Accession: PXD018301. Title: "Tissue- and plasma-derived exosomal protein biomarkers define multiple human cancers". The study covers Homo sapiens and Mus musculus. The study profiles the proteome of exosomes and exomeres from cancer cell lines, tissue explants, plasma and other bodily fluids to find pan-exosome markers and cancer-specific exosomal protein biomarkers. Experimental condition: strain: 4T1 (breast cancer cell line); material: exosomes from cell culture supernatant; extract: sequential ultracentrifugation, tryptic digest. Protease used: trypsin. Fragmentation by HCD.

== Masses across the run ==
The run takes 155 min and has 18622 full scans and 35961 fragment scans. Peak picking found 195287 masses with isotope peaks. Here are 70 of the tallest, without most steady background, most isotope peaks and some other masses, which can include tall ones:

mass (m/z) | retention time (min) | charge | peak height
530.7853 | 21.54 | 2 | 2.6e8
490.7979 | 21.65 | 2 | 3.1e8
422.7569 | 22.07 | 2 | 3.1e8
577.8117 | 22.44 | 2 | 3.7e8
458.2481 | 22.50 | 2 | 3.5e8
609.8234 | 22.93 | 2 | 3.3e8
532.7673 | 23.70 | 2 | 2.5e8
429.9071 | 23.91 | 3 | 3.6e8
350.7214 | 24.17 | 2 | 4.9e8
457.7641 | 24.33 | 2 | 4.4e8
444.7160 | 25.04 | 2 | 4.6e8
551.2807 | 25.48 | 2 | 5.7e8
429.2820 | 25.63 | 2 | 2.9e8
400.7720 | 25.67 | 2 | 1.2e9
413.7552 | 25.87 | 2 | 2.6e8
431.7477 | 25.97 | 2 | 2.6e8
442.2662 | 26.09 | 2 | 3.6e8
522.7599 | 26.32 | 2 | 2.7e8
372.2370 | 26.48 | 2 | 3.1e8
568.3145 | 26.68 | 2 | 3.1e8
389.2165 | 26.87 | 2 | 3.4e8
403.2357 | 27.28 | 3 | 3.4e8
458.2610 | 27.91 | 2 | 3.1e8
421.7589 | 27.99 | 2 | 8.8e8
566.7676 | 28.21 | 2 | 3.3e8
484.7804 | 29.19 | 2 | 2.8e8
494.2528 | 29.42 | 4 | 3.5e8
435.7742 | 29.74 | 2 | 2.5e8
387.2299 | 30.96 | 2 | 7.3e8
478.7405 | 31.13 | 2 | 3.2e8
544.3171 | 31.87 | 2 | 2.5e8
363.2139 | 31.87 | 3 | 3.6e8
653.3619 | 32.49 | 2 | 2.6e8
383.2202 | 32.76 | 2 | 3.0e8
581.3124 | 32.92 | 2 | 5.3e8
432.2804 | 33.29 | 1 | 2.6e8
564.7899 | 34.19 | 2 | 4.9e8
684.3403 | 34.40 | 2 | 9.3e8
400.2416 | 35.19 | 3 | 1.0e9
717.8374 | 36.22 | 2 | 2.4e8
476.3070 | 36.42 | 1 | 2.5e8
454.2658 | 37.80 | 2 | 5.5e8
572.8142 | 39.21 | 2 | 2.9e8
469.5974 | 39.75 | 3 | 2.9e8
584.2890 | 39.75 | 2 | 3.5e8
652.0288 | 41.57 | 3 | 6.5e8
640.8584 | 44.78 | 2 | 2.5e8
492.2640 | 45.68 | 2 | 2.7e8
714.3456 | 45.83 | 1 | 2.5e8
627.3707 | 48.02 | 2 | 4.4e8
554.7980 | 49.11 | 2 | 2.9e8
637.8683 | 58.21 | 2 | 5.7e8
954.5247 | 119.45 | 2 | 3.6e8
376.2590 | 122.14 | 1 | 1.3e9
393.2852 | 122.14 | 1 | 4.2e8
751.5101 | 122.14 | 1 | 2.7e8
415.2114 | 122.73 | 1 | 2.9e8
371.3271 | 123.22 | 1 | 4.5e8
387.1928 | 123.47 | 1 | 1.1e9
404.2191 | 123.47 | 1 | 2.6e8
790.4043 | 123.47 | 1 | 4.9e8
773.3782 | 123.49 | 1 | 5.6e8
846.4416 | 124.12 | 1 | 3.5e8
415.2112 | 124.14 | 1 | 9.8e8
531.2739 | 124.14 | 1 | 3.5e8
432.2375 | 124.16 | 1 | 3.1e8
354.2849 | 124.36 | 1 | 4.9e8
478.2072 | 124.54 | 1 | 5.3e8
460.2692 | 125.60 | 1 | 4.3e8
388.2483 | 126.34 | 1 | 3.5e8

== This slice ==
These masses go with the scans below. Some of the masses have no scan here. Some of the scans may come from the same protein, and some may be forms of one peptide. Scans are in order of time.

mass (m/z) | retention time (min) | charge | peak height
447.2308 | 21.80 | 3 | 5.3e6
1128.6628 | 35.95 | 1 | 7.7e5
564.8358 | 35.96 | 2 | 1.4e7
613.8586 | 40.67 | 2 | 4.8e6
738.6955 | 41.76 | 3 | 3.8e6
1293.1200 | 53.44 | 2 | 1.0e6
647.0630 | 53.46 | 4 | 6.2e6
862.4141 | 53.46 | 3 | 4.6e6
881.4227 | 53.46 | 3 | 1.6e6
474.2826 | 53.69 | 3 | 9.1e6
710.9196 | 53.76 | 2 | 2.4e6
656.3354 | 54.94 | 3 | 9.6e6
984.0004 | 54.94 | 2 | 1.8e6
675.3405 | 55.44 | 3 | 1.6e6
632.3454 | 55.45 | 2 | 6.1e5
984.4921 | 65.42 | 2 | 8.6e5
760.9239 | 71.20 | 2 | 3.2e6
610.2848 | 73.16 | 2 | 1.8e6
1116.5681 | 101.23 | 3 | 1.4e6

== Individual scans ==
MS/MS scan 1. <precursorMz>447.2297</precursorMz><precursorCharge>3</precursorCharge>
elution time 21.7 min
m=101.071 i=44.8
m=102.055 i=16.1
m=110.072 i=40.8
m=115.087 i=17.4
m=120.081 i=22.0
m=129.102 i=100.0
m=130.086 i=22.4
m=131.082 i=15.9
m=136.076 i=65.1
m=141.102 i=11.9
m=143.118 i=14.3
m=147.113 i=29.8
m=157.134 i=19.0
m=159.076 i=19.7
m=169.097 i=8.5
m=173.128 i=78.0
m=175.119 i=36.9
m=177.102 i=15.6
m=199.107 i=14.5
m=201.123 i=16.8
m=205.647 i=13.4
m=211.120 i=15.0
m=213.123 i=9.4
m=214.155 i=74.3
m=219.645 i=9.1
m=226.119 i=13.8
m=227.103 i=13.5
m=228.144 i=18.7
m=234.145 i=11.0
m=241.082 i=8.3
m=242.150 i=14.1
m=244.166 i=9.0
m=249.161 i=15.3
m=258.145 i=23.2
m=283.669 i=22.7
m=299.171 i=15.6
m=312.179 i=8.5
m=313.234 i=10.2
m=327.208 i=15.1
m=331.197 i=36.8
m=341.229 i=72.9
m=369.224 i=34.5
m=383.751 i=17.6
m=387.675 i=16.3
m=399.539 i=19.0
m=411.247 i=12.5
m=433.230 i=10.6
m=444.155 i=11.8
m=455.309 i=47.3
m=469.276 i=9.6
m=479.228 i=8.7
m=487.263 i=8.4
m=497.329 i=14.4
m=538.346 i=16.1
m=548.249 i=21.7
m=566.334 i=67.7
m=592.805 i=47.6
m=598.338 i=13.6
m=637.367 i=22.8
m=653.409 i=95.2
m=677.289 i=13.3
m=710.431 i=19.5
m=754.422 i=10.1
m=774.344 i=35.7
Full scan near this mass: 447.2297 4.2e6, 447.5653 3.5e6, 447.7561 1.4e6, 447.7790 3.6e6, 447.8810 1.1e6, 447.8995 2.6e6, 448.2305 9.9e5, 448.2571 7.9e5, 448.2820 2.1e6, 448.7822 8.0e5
Best match: ARLPQPEGC[Carbamidomethyl]PSK, probability 0.99
Peak identities: imm. Q 101.07; imm. E 102.06; y1-H2O 129.10; y1-NH3 130.09; y1 147.11; b2-NH3 211.12; b4²⁺ 219.65; b2 228.14; y2 234.15; b5²⁺ 283.67; a3 313.23; y3 331.20; b3 341.23; y7²⁺ 387.68; int PEGC[Carbamidomethyl] 444.16; a5 538.35; y5 548.25; b5 566.33; y6 677.29; y7 774.34

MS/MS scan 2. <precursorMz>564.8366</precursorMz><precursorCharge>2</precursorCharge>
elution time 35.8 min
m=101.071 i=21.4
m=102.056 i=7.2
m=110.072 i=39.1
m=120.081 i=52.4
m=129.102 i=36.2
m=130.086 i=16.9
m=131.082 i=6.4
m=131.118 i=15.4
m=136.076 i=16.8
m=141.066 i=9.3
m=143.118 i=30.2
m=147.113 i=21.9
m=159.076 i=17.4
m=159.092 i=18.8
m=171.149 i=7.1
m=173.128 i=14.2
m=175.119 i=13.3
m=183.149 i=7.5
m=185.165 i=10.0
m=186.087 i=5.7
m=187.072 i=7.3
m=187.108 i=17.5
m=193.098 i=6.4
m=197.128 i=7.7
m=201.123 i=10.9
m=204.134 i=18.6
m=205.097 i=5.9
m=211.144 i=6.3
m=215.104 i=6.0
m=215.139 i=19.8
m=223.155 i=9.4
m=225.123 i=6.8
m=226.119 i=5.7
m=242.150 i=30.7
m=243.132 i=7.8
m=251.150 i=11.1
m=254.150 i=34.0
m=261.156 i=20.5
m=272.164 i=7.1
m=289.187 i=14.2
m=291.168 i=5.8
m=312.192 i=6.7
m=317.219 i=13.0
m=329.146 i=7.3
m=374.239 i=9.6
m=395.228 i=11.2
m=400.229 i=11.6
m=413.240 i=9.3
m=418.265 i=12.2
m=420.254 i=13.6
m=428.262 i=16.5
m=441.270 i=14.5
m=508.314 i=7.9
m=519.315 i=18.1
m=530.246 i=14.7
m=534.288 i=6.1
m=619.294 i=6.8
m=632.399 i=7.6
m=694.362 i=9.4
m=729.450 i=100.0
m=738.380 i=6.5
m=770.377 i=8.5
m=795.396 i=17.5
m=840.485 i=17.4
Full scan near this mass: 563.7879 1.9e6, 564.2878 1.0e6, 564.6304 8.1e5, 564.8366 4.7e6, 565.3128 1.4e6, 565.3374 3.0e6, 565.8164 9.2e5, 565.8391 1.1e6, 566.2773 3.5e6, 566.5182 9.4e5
Best match: ASLQPITTLGK, probability 0.99
Peak identities: imm. Q 101.07; y1-H2O 129.10; y1-NH3 130.09; a2 131.08; b2-H2O 141.07; y1 147.11; b2 159.08; y2-NH3 187.11; y2 204.13; b3-H2O 254.15; b3 272.16; int PIT 312.19; y3 317.22; int PITT 413.24; y4 418.27; y8-H2O²⁺ 420.25; y5 519.32; y6 632.40; y7 729.45; y8-NH3 840.49

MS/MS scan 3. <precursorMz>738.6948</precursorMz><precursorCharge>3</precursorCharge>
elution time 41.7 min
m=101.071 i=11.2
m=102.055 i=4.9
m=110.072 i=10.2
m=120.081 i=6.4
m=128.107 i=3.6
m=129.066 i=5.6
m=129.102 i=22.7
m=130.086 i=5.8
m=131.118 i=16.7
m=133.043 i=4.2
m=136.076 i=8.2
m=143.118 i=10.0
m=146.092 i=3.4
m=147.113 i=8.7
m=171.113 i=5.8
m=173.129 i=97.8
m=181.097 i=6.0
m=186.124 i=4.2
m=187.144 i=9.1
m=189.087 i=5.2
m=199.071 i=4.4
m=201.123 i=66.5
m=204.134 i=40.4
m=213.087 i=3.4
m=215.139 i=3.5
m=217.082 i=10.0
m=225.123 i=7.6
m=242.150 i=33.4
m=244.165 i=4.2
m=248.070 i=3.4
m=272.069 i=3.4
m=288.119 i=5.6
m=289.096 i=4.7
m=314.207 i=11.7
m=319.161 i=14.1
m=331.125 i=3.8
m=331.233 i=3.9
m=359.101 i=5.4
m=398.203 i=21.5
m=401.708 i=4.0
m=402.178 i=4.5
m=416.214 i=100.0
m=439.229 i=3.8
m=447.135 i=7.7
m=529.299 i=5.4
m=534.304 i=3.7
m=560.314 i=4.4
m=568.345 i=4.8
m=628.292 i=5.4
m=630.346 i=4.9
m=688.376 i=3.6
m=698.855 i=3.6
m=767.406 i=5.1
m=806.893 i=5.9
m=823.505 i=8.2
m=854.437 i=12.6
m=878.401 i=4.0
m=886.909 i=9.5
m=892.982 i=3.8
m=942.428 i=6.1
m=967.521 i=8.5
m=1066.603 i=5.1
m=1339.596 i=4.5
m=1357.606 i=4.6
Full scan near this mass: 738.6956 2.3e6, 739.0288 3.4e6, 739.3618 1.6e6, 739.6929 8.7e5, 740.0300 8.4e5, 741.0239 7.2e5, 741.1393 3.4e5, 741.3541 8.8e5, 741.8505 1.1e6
Best match: SILQC[Carbamidomethyl]SENSEVISHTIPN[Deamidated]GK, probability 0.99
Peak identities: imm. Q 101.07; imm. E 102.06; imm. H 110.07; y1-H2O 129.10; y1-NH3 130.09; imm. C(cam) 133.04; y1 147.11; a2 173.13; y2-H2O 186.12; int TI-CO 187.14; int SE-CO 189.09; int SE-H2O 199.07; b2 201.12; y2 204.13; int PN[Deamidated] 213.09; int TI 215.14; int SE 217.08; int LQ 242.15; int C[Carbamidomethyl]S 248.07; int QC[Carbamidomethyl] 289.10; b3 314.21; y3 319.16; int SEN 331.13; y4-H2O 398.20; int LQC[Carbamidomethyl] 402.18; y4 416.21; int ISHT 439.23; y5 529.30; y6 630.35; y13²⁺ 698.86; y7 767.41; y15²⁺ 806.89; y8 854.44; y16-NH3²⁺ 878.40; y16²⁺ 886.91; y17-NH3²⁺ 942.43; y9 967.52

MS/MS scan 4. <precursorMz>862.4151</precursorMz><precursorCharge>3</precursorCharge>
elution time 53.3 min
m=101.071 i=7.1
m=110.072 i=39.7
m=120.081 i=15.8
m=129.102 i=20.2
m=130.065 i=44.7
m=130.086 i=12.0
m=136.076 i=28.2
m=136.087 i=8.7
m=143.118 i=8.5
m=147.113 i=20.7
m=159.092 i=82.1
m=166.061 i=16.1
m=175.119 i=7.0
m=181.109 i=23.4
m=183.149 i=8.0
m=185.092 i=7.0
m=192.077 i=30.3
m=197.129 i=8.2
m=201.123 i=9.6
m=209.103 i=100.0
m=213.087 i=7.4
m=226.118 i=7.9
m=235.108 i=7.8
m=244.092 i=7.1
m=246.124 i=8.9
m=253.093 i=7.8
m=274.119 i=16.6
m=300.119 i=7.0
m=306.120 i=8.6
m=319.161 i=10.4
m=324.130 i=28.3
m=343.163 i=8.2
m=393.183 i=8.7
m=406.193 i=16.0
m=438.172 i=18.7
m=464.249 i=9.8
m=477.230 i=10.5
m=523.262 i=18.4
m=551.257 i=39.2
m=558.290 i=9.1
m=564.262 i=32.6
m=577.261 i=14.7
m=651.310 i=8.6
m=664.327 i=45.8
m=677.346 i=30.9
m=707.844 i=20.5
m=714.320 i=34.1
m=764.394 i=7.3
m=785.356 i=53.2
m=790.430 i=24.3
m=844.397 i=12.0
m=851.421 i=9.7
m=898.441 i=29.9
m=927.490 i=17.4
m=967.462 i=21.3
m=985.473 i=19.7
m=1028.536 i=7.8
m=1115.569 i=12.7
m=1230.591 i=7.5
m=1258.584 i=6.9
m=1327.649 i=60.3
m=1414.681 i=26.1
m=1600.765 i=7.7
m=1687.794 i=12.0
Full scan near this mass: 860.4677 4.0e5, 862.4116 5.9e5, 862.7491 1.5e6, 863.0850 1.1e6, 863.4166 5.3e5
Best match: AHDGGIYAISWSPDSTHLLSASGDK, probability 0.99
Peak identities: imm. H 110.07; y1-H2O 129.10; y1-NH3 130.09; imm. Y 136.08; y1 147.11; imm. W 159.09; a2 181.11; int SP 185.09; int IS 201.12; b2 209.10; int PD 213.09; int YA 235.11; int HD 253.09; y6-NH3²⁺ 274.12; int SPD 300.12; b3-H2O 306.12; y3 319.16; b3 324.13; int DGGI 343.16; b8²⁺ 393.18; y4 406.19; b5 438.17; y9²⁺ 464.25; y5 477.23; a6 523.26; b6 551.26; y11²⁺ 558.29; y6 564.26; int PDSTHL 651.31; y13²⁺ 664.33; y7 677.35; y14²⁺ 707.84; b7 714.32; b8 785.36; y8 790.43; y16²⁺ 844.40; b9 898.44; y9 927.49; b10-H2O 967.46; b10 985.47; y10 1028.54; y11 1115.57; y12 1230.59; b12 1258.58; y13 1327.65; y14 1414.68; y15 1600.77; y16 1687.79

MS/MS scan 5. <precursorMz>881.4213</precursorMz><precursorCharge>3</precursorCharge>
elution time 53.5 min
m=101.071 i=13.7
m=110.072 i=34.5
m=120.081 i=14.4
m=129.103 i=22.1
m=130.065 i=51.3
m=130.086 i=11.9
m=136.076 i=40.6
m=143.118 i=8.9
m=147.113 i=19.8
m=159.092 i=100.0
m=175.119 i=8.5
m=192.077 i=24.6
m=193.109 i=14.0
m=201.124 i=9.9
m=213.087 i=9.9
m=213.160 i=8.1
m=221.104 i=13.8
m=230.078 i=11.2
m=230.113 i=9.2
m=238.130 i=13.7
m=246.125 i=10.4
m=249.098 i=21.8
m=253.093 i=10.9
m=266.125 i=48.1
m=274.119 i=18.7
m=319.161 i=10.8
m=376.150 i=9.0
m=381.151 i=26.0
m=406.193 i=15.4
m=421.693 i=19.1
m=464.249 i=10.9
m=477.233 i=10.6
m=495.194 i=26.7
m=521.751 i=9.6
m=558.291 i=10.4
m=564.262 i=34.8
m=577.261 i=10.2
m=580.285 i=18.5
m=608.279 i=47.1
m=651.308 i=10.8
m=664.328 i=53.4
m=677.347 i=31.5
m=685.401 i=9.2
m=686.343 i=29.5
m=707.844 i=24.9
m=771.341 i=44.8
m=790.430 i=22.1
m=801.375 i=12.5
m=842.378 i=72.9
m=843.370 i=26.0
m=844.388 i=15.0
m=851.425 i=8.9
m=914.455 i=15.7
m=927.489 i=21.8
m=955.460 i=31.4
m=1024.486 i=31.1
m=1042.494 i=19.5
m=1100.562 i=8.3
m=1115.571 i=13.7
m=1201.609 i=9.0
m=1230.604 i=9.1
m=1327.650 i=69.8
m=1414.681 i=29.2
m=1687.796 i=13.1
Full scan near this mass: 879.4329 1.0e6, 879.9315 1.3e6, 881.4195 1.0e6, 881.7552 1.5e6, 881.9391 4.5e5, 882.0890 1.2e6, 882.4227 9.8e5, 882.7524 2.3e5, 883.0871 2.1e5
Relative to scan 4, the neutral mass is about 57.02 Da heavier. Shared peaks include scan 4's y11, y11²⁺, y12, y13, y13²⁺, y14, y14²⁺ and y16. Shifted by that mass: scan 4's b2 to 266.13, b3 to 381.15, b5 to 495.19, b6 to 608.28, b7 to 771.34.
Best match: [Carbamidomethyl]-AHDGGIYAISWSPDSTHLLSASGDK, probability 0.65; else AH[Carbamidomethyl]DGGIYAISWSPDSTHLLSASGDK, probability 0.05; else something unlisted, probability 0.30
Peak identities (first sequence): a1 101.07; imm. H 110.07; y1-H2O 129.10; y1-NH3 130.09; imm. Y 136.08; y1 147.11; imm. W 159.09; int IS 201.12; int PD 213.09; int DGG 230.08; y5-H2O²⁺ 230.11; a2 238.13; int HD 253.09; b2 266.13; y6-NH3²⁺ 274.12; y3 319.16; b3 381.15; y4 406.19; b8²⁺ 421.69; y9²⁺ 464.25; y5 477.23; b5 495.19; b10²⁺ 521.75; y11²⁺ 558.29; y6 564.26; a6 580.29; b6 608.28; int PDSTHL 651.31; y13²⁺ 664.33; y7 677.35; y14²⁺ 707.84; b7 771.34; y8 790.43; b8 842.38; y9 927.49; b9 955.46; b10-H2O 1024.49; b10 1042.49; y11 1115.57; y12 1230.60; y13 1327.65; y14 1414.68; y16 1687.80

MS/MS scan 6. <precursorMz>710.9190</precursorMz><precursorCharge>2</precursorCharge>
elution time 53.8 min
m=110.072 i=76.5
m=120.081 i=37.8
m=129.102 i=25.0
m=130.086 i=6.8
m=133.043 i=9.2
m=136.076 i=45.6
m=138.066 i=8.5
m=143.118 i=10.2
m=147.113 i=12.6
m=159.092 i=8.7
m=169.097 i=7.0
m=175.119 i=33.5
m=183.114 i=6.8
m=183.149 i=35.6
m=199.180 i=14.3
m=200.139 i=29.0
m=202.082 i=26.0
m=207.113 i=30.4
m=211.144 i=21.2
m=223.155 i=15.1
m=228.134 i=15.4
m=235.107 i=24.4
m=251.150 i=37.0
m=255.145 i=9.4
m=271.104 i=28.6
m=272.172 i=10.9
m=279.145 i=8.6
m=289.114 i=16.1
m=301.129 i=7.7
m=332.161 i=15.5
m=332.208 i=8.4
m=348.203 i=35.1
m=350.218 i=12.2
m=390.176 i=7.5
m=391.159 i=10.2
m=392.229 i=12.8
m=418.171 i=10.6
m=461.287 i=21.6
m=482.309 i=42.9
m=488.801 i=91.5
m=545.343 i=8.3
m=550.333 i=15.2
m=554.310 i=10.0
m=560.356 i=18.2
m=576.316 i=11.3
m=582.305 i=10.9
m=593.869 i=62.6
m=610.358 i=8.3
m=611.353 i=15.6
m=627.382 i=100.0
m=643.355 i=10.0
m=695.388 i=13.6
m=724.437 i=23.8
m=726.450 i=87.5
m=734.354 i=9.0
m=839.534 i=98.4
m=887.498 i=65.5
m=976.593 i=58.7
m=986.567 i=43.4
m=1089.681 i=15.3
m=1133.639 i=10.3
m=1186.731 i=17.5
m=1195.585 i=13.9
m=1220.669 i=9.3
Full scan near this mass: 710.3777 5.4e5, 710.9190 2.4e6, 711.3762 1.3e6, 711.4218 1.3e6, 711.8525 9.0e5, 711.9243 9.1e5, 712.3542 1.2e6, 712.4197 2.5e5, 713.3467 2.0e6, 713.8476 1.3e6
Best match: YAPLHLVPLIER, probability 0.99
Peak identities: imm. H 110.07; imm. Y 136.08; int AP 169.10; y1 175.12; int PL-CO 183.15; a2 207.11; int PL 211.14; int LH-CO 223.16; b2 235.11; int LH 251.15; b3 332.16; int PLH 348.20; int HLV 350.22; int PLHL 461.29; y8²⁺ 488.80; y9²⁺ 545.34; b10-H2O²⁺ 550.33; a5 554.31; int PLHLV 560.36; b5 582.31; y10²⁺ 593.87; y5-NH3 610.36; y5 627.38; b6 695.39; y6 726.45; y7 839.53; y8 976.59; y9 1089.68; y10 1186.73
Probably co-isolated: SNSFVYLEPLPR, charge 2, m/z 711.38; its peaks: b2 202.08; y2 272.17; b3 289.11; y4 482.31; y5 611.35; y6 724.44; y7 887.50; y8 986.57; y9 1133.64; y10 1220.67

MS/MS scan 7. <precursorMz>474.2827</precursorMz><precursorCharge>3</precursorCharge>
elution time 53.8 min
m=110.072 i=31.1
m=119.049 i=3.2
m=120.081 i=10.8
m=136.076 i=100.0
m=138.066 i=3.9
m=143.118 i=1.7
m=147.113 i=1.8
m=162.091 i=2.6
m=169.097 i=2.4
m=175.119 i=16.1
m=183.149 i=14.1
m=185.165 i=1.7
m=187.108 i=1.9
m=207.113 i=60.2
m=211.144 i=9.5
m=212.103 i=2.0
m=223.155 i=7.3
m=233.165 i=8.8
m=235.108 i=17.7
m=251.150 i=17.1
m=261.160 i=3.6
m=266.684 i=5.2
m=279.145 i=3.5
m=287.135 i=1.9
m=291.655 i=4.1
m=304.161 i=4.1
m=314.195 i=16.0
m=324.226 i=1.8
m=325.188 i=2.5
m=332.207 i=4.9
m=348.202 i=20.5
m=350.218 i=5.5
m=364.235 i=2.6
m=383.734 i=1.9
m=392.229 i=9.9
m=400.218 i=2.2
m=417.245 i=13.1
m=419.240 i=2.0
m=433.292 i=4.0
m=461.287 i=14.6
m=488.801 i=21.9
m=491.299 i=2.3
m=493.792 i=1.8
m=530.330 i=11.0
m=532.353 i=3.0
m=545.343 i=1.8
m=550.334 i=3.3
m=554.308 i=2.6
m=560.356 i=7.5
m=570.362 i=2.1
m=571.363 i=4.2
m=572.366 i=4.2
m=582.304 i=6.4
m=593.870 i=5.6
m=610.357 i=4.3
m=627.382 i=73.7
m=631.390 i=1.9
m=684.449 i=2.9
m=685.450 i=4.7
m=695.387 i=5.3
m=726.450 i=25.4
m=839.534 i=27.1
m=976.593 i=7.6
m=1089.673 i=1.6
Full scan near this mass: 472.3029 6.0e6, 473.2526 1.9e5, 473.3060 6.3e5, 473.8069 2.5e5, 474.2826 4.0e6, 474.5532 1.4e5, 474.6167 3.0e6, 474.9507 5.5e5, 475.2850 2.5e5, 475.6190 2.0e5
Same neutral mass as scan 6, in a different charge state and at about the same time. Recurring here: that scan's y5, y6, y7, y8, y8²⁺, y9, y9²⁺ and y10²⁺.
Best match: YAPLHLVPLIER, probability 0.99
Peak identities: imm. H 110.07; imm. Y 136.08; int AP 169.10; y1 175.12; int PL-CO 183.15; a2 207.11; int PL 211.14; int LH-CO 223.16; b2 235.11; int LH 251.15; y2-NH3 287.14; b5²⁺ 291.66; y2 304.16; y5²⁺ 314.20; int PLI 324.23; int PLH 348.20; int HLV 350.22; int LHL 364.24; y3-NH3 400.22; y3 417.25; int APLH 419.24; int PLHL 461.29; y8²⁺ 488.80; b9-H2O²⁺ 493.79; y4 530.33; y9²⁺ 545.34; b10-H2O²⁺ 550.33; a5 554.31; int PLHLV 560.36; b5 582.30; y10²⁺ 593.87; y5-NH3 610.36; y5 627.38; b6 695.39; y6 726.45; y7 839.53; y8 976.59; y9 1089.67

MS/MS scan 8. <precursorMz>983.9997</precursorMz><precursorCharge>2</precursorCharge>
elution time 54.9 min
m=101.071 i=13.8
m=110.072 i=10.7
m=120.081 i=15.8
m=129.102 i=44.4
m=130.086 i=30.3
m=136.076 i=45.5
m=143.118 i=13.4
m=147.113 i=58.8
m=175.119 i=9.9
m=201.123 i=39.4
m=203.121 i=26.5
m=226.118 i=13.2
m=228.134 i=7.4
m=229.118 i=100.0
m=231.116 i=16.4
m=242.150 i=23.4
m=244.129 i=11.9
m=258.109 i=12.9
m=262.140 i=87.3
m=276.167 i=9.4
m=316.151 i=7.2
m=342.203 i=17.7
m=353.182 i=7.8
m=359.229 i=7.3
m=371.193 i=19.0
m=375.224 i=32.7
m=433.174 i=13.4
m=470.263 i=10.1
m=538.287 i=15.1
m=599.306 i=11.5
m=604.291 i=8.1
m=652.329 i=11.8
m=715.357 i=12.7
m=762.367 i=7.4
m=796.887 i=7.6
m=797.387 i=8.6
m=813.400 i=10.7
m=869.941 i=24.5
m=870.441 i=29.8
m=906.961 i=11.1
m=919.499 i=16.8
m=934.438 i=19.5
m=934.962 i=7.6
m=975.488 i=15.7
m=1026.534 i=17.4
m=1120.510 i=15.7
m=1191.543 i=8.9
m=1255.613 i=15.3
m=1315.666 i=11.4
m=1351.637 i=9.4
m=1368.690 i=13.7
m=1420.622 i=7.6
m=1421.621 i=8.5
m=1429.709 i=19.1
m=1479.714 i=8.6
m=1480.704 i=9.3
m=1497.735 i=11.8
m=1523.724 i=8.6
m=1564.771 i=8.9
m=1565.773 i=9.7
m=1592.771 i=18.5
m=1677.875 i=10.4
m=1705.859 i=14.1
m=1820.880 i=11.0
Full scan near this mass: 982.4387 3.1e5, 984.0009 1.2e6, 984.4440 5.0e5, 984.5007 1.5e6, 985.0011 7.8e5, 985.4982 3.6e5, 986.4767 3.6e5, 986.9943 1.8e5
Best match: VELQELNDRFANYIDK, probability 0.99
Peak identities: imm. Q 101.07; imm. F 120.08; y1-H2O 129.10; y1-NH3 130.09; imm. Y 136.08; y1 147.11; a2 201.12; int LN 228.13; b2 229.12; int LQ 242.15; y2-H2O 244.13; int QE 258.11; y2 262.14; b3 342.20; int ELQ-H2O 353.18; int ELQ 371.19; y3 375.22; b4 470.26; y4 538.29; b5 599.31; y5 652.33; b12²⁺ 715.36; b13²⁺ 796.89; b13²⁺+i 797.39; y13²⁺ 813.40; y14²⁺ 869.94; y7 870.44; precursor-NH3²⁺ 975.49; y8 1026.53; y10 1255.61; b11 1315.67; y11 1368.69; b12 1429.71; y12-H2O 1479.71; y12-NH3 1480.70; y12 1497.74; a13 1564.77; a13+i 1565.77; b13 1592.77; b14 1705.86; b15 1820.88

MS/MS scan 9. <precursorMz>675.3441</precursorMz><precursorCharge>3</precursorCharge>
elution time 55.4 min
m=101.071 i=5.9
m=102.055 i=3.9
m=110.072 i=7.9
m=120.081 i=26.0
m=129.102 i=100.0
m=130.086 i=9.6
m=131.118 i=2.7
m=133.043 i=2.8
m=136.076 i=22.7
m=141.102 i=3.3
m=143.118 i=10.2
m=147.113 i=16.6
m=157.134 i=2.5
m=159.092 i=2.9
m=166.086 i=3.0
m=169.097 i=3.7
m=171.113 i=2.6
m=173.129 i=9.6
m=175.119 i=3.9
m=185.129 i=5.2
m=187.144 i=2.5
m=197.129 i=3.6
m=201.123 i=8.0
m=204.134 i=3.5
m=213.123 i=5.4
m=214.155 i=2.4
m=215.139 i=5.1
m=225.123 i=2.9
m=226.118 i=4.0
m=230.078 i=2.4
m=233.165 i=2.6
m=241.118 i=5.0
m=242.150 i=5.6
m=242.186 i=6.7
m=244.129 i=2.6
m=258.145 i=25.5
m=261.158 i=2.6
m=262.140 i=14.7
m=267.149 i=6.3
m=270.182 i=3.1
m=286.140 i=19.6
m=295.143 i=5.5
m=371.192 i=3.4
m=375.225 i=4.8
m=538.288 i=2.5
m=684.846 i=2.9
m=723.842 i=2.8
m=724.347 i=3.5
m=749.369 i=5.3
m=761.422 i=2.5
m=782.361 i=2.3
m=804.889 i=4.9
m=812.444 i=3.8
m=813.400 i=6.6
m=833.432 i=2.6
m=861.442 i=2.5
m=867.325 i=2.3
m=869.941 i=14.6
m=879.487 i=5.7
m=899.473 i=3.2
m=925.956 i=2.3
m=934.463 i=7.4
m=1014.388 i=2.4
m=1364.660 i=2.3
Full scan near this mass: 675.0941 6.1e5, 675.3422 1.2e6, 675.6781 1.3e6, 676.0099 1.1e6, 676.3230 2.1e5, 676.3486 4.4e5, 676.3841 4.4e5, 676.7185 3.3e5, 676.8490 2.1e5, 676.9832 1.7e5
Compared with scan 8, this peptide measures about 57.03 Da heavier. Shared peaks include scan 8's y1, y2, y3, y4, y13²⁺ and y14²⁺. Shifted by that mass: that scan's b2 to 286.14.
Best match: [Carbamidomethyl]-VELQELNDRFANYIDK, probability 0.85; else something unlisted, probability 0.15
Peak identities: imm. Q 101.07; imm. E 102.06; imm. F 120.08; a1 129.10; y1-NH3 130.09; imm. Y 136.08; y1 147.11; int LQ-CO 214.16; int ND 230.08; int LQ 242.15; y2-H2O 244.13; a2 258.15; y2 262.14; b2 286.14; int ELQ 371.19; y3 375.23; y4 538.29; y11²⁺ 684.85; y12²⁺ 749.37; y13-NH3²⁺ 804.89; y13²⁺ 813.40; y14²⁺ 869.94; y15-NH3²⁺ 925.96; y15²⁺ 934.46

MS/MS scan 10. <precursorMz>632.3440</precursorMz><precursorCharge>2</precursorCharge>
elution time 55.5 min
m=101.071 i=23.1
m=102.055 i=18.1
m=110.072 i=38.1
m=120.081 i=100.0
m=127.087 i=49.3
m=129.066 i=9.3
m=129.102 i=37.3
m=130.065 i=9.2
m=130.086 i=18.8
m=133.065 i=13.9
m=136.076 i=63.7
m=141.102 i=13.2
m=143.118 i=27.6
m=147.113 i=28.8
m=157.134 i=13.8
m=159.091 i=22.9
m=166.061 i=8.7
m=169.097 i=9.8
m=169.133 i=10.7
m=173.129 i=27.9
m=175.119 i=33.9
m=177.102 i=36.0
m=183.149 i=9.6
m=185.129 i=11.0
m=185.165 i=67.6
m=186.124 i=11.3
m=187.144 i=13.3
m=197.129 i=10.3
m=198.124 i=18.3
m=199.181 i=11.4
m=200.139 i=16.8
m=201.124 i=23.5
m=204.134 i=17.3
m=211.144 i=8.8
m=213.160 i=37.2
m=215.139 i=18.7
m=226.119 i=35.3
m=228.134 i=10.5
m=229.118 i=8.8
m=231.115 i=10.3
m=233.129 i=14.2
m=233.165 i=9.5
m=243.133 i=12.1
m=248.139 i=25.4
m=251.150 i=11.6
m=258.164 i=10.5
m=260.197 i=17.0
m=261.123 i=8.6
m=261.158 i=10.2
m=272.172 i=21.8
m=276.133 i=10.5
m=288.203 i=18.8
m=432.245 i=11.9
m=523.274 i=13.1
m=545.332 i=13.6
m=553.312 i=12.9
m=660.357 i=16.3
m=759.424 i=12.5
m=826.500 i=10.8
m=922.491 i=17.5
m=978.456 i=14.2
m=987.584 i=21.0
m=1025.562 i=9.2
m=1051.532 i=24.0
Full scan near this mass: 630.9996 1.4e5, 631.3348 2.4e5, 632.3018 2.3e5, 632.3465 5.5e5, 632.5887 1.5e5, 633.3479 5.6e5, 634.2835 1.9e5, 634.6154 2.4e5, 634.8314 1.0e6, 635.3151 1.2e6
Best match: VLEYVDLGDLK, probability 0.99
Peak identities: imm. E 102.06; y1-H2O 129.10; y1-NH3 130.09; imm. Y 136.08; y1 147.11; a2 185.17; b2 213.16; y2 260.20; y4 432.25; y5 545.33; y6 660.36; y7 759.42; y8 922.49; y9 1051.53

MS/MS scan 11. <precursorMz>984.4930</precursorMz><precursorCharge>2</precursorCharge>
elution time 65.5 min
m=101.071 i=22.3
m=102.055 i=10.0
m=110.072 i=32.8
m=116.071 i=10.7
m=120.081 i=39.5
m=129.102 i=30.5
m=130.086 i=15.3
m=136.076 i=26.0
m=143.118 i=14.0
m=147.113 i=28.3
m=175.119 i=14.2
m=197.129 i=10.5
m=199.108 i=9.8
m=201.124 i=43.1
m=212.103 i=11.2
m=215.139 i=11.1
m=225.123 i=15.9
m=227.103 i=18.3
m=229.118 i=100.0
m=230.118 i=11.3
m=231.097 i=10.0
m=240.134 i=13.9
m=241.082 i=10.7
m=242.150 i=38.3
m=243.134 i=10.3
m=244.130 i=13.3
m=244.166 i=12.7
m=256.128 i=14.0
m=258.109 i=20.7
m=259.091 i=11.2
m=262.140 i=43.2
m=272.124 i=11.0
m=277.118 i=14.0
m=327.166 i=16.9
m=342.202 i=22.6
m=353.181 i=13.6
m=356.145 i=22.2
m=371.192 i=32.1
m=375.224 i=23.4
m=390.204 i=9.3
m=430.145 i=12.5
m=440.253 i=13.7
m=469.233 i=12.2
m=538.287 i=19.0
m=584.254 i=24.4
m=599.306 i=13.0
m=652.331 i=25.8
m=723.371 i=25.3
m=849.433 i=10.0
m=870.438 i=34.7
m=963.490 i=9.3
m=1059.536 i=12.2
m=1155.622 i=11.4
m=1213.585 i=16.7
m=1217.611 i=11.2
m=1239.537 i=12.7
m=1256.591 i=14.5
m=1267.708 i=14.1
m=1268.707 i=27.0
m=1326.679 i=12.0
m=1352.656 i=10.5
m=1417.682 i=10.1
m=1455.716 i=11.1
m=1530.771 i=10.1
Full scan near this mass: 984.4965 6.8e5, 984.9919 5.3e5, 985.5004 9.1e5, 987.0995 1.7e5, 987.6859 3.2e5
Relative to scan 8, this peptide measures about 0.99 Da heavier. Shared peaks include scan 8's b3, b5, y1, y2, y3, y4, y5 and y7. Shifted by that mass: scan 8's y10 to 1256.59.
Best match: VELQELNDR[Deamidated]FANYIDK, probability 0.90
Peak identities: imm. Q 101.07; imm. E 102.06; imm. F 120.08; y1-H2O 129.10; y1-NH3 130.09; imm. Y 136.08; y1 147.11; a2 201.12; int EL-CO 215.14; int EL-H2O 225.12; b2 229.12; int LQ 242.15; int EL 243.13; y2-H2O 244.13; int QE 258.11; y2 262.14; b3 342.20; int ELQ-H2O 353.18; int ELQ 371.19; y3 375.22; y4 538.29; b5 599.31; y5 652.33; y6 723.37; y7 870.44; y10 1256.59; y11-NH3 1352.66

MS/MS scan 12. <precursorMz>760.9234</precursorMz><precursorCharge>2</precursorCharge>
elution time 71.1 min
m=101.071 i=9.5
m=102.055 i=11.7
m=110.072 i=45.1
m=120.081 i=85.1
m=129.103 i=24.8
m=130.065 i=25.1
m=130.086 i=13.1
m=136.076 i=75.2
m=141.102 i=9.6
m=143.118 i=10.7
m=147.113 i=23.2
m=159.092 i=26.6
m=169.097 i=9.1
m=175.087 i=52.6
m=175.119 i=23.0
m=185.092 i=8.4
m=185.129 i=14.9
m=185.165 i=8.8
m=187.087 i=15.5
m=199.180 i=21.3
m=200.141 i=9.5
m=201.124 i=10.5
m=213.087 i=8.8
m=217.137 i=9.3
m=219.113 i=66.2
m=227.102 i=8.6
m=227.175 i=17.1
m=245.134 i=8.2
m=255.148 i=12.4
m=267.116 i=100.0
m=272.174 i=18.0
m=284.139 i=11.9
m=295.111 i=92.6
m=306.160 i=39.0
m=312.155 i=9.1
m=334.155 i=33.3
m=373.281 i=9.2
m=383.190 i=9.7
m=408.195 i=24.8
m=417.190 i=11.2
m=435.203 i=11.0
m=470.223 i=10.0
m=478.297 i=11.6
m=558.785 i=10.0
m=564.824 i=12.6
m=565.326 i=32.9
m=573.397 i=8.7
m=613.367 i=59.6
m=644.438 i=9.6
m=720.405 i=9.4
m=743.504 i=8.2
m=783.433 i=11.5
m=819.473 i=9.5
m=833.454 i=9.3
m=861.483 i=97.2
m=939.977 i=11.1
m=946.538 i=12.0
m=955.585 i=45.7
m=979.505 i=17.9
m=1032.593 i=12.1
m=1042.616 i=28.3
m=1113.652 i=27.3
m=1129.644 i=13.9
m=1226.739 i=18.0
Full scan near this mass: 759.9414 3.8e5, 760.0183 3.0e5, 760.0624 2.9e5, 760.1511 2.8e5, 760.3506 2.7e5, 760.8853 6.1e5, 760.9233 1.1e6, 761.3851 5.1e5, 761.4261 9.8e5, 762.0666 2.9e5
Best match: YMLASPDVASILLK, probability 0.99
Peak identities: y1-H2O 129.10; y1-NH3 130.09; imm. Y 136.08; y1 147.11; a2 267.12; b2 295.11; int PDV 312.16; y3 373.28; int PDVA 383.19; b3 408.20; int PDVAS 470.22; y9²⁺ 478.30; y5 573.40; y6 644.44; y7 743.50; y9 955.59; y10 1042.62; y11 1113.65; y12 1226.74

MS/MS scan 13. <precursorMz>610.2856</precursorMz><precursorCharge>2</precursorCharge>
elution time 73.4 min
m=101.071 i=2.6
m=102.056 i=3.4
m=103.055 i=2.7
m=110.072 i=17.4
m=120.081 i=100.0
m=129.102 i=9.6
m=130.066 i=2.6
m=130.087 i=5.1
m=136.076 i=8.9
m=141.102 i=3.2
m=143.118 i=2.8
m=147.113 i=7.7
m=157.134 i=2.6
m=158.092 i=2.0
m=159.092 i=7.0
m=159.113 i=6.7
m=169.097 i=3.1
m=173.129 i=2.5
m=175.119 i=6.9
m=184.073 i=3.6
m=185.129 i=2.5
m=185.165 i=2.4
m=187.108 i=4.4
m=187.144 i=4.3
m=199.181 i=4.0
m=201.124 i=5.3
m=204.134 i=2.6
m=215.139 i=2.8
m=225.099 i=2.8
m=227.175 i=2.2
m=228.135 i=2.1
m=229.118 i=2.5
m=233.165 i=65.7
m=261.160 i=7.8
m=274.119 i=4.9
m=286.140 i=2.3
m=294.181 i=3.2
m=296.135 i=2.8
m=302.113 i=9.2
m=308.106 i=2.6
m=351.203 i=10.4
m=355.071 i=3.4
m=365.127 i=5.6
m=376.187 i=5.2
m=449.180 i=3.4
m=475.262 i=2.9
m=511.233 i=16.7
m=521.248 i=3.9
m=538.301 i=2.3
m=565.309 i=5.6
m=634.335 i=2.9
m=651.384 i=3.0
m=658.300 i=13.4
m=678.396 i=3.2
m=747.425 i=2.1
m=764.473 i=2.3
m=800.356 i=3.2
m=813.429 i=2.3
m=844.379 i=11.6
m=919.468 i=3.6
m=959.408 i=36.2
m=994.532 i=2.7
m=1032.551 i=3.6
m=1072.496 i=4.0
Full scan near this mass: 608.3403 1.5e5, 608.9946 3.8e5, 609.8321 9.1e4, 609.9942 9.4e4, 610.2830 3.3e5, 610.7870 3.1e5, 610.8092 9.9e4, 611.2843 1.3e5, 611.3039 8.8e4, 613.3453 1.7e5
Best match: FIDWFC[Carbamidomethyl]GFK, probability 0.99
Peak identities: imm. F 120.08; y1-H2O 129.10; y1-NH3 130.09; y1 147.11; imm. W 159.09; int ID-CO 201.12; int ID 229.12; a2 233.17; b2 261.16; int DW-CO 274.12; y2 294.18; int DW 302.11; int FC[Carbamidomethyl] 308.11; y3 351.20; int FC[Carbamidomethyl]G 365.13; b3 376.19; int DWF 449.18; y4 511.23; y5 658.30; y6 844.38; y7 959.41; y8 1072.50

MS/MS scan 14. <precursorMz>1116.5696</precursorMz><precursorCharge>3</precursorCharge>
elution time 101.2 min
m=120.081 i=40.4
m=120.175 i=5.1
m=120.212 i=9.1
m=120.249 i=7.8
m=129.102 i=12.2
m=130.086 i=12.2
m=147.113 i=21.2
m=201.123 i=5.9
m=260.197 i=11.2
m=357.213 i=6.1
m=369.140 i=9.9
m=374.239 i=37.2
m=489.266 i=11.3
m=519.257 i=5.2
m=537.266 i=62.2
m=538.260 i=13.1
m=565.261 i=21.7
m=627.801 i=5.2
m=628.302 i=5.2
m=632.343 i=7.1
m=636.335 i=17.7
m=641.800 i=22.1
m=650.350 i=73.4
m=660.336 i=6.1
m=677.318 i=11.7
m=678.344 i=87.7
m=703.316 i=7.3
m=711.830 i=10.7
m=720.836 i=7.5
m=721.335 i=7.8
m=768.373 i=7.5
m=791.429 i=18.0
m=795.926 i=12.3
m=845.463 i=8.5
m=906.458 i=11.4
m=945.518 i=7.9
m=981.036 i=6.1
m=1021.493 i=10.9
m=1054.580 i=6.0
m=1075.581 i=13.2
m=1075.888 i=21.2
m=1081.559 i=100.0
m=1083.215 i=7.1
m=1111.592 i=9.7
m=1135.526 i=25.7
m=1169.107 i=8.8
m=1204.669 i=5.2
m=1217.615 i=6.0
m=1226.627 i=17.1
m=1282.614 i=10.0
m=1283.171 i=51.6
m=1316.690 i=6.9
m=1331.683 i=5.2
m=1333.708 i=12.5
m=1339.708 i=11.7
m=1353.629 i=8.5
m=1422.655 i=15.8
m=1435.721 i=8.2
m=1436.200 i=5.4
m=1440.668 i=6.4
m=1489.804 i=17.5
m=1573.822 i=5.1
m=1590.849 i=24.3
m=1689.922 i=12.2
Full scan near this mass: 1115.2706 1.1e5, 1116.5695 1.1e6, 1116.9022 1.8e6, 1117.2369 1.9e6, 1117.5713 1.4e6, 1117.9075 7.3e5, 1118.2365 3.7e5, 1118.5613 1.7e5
Best match: no confident match

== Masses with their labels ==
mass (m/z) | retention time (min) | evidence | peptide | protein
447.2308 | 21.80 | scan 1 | ARLPQPEGC[Carbamidomethyl]PSK | Ptk7
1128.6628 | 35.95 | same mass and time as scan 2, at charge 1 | ASLQPITTLGK | Ptk7
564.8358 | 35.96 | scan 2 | ASLQPITTLGK | Ptk7
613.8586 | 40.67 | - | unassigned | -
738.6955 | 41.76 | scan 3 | SILQC[Carbamidomethyl]SENSEVISHTIPN[Deamidated]GK | Slc5a3
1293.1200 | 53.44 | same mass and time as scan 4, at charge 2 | AHDGGIYAISWSPDSTHLLSASGDK | Wdr1
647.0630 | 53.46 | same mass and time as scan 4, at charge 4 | AHDGGIYAISWSPDSTHLLSASGDK | Wdr1
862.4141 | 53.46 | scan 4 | AHDGGIYAISWSPDSTHLLSASGDK | Wdr1
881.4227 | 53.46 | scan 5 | [Carbamidomethyl]-AHDGGIYAISWSPDSTHLLSASGDK (uncertain) | Wdr1, if the peptide is right
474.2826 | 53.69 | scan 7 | YAPLHLVPLIER | Cyfip1 (or a close relative)
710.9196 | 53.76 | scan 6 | YAPLHLVPLIER | Cyfip1 (or a close relative)
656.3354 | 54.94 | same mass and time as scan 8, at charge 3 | VELQELNDRFANYIDK | Vim
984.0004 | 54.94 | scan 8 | VELQELNDRFANYIDK | Vim
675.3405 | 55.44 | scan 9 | [Carbamidomethyl]-VELQELNDRFANYIDK | Vim
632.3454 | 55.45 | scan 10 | VLEYVDLGDLK | Ptk7
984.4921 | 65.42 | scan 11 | VELQELNDR[Deamidated]FANYIDK | Vim
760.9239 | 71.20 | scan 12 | YMLASPDVASILLK | Slc5a3
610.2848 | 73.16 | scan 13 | FIDWFC[Carbamidomethyl]GFK | Slc5a3
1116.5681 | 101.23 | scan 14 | unassigned | -

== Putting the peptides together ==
- Scans 1, 2 and 10: 3 peptides of Inactive tyrosine-protein kinase 7 (Ptk7, Q8BKG3). These scans cover residues 786-796, 866-876 and 1016-1027 of its 1062 residues.
- Scans 3, 12 and 13: 3 peptides of Sodium/myo-inositol cotransporter (Slc5a3, Q9JKZ2). These scans cover residues 217-230, 571-590 and 657-665 of its 718 residues.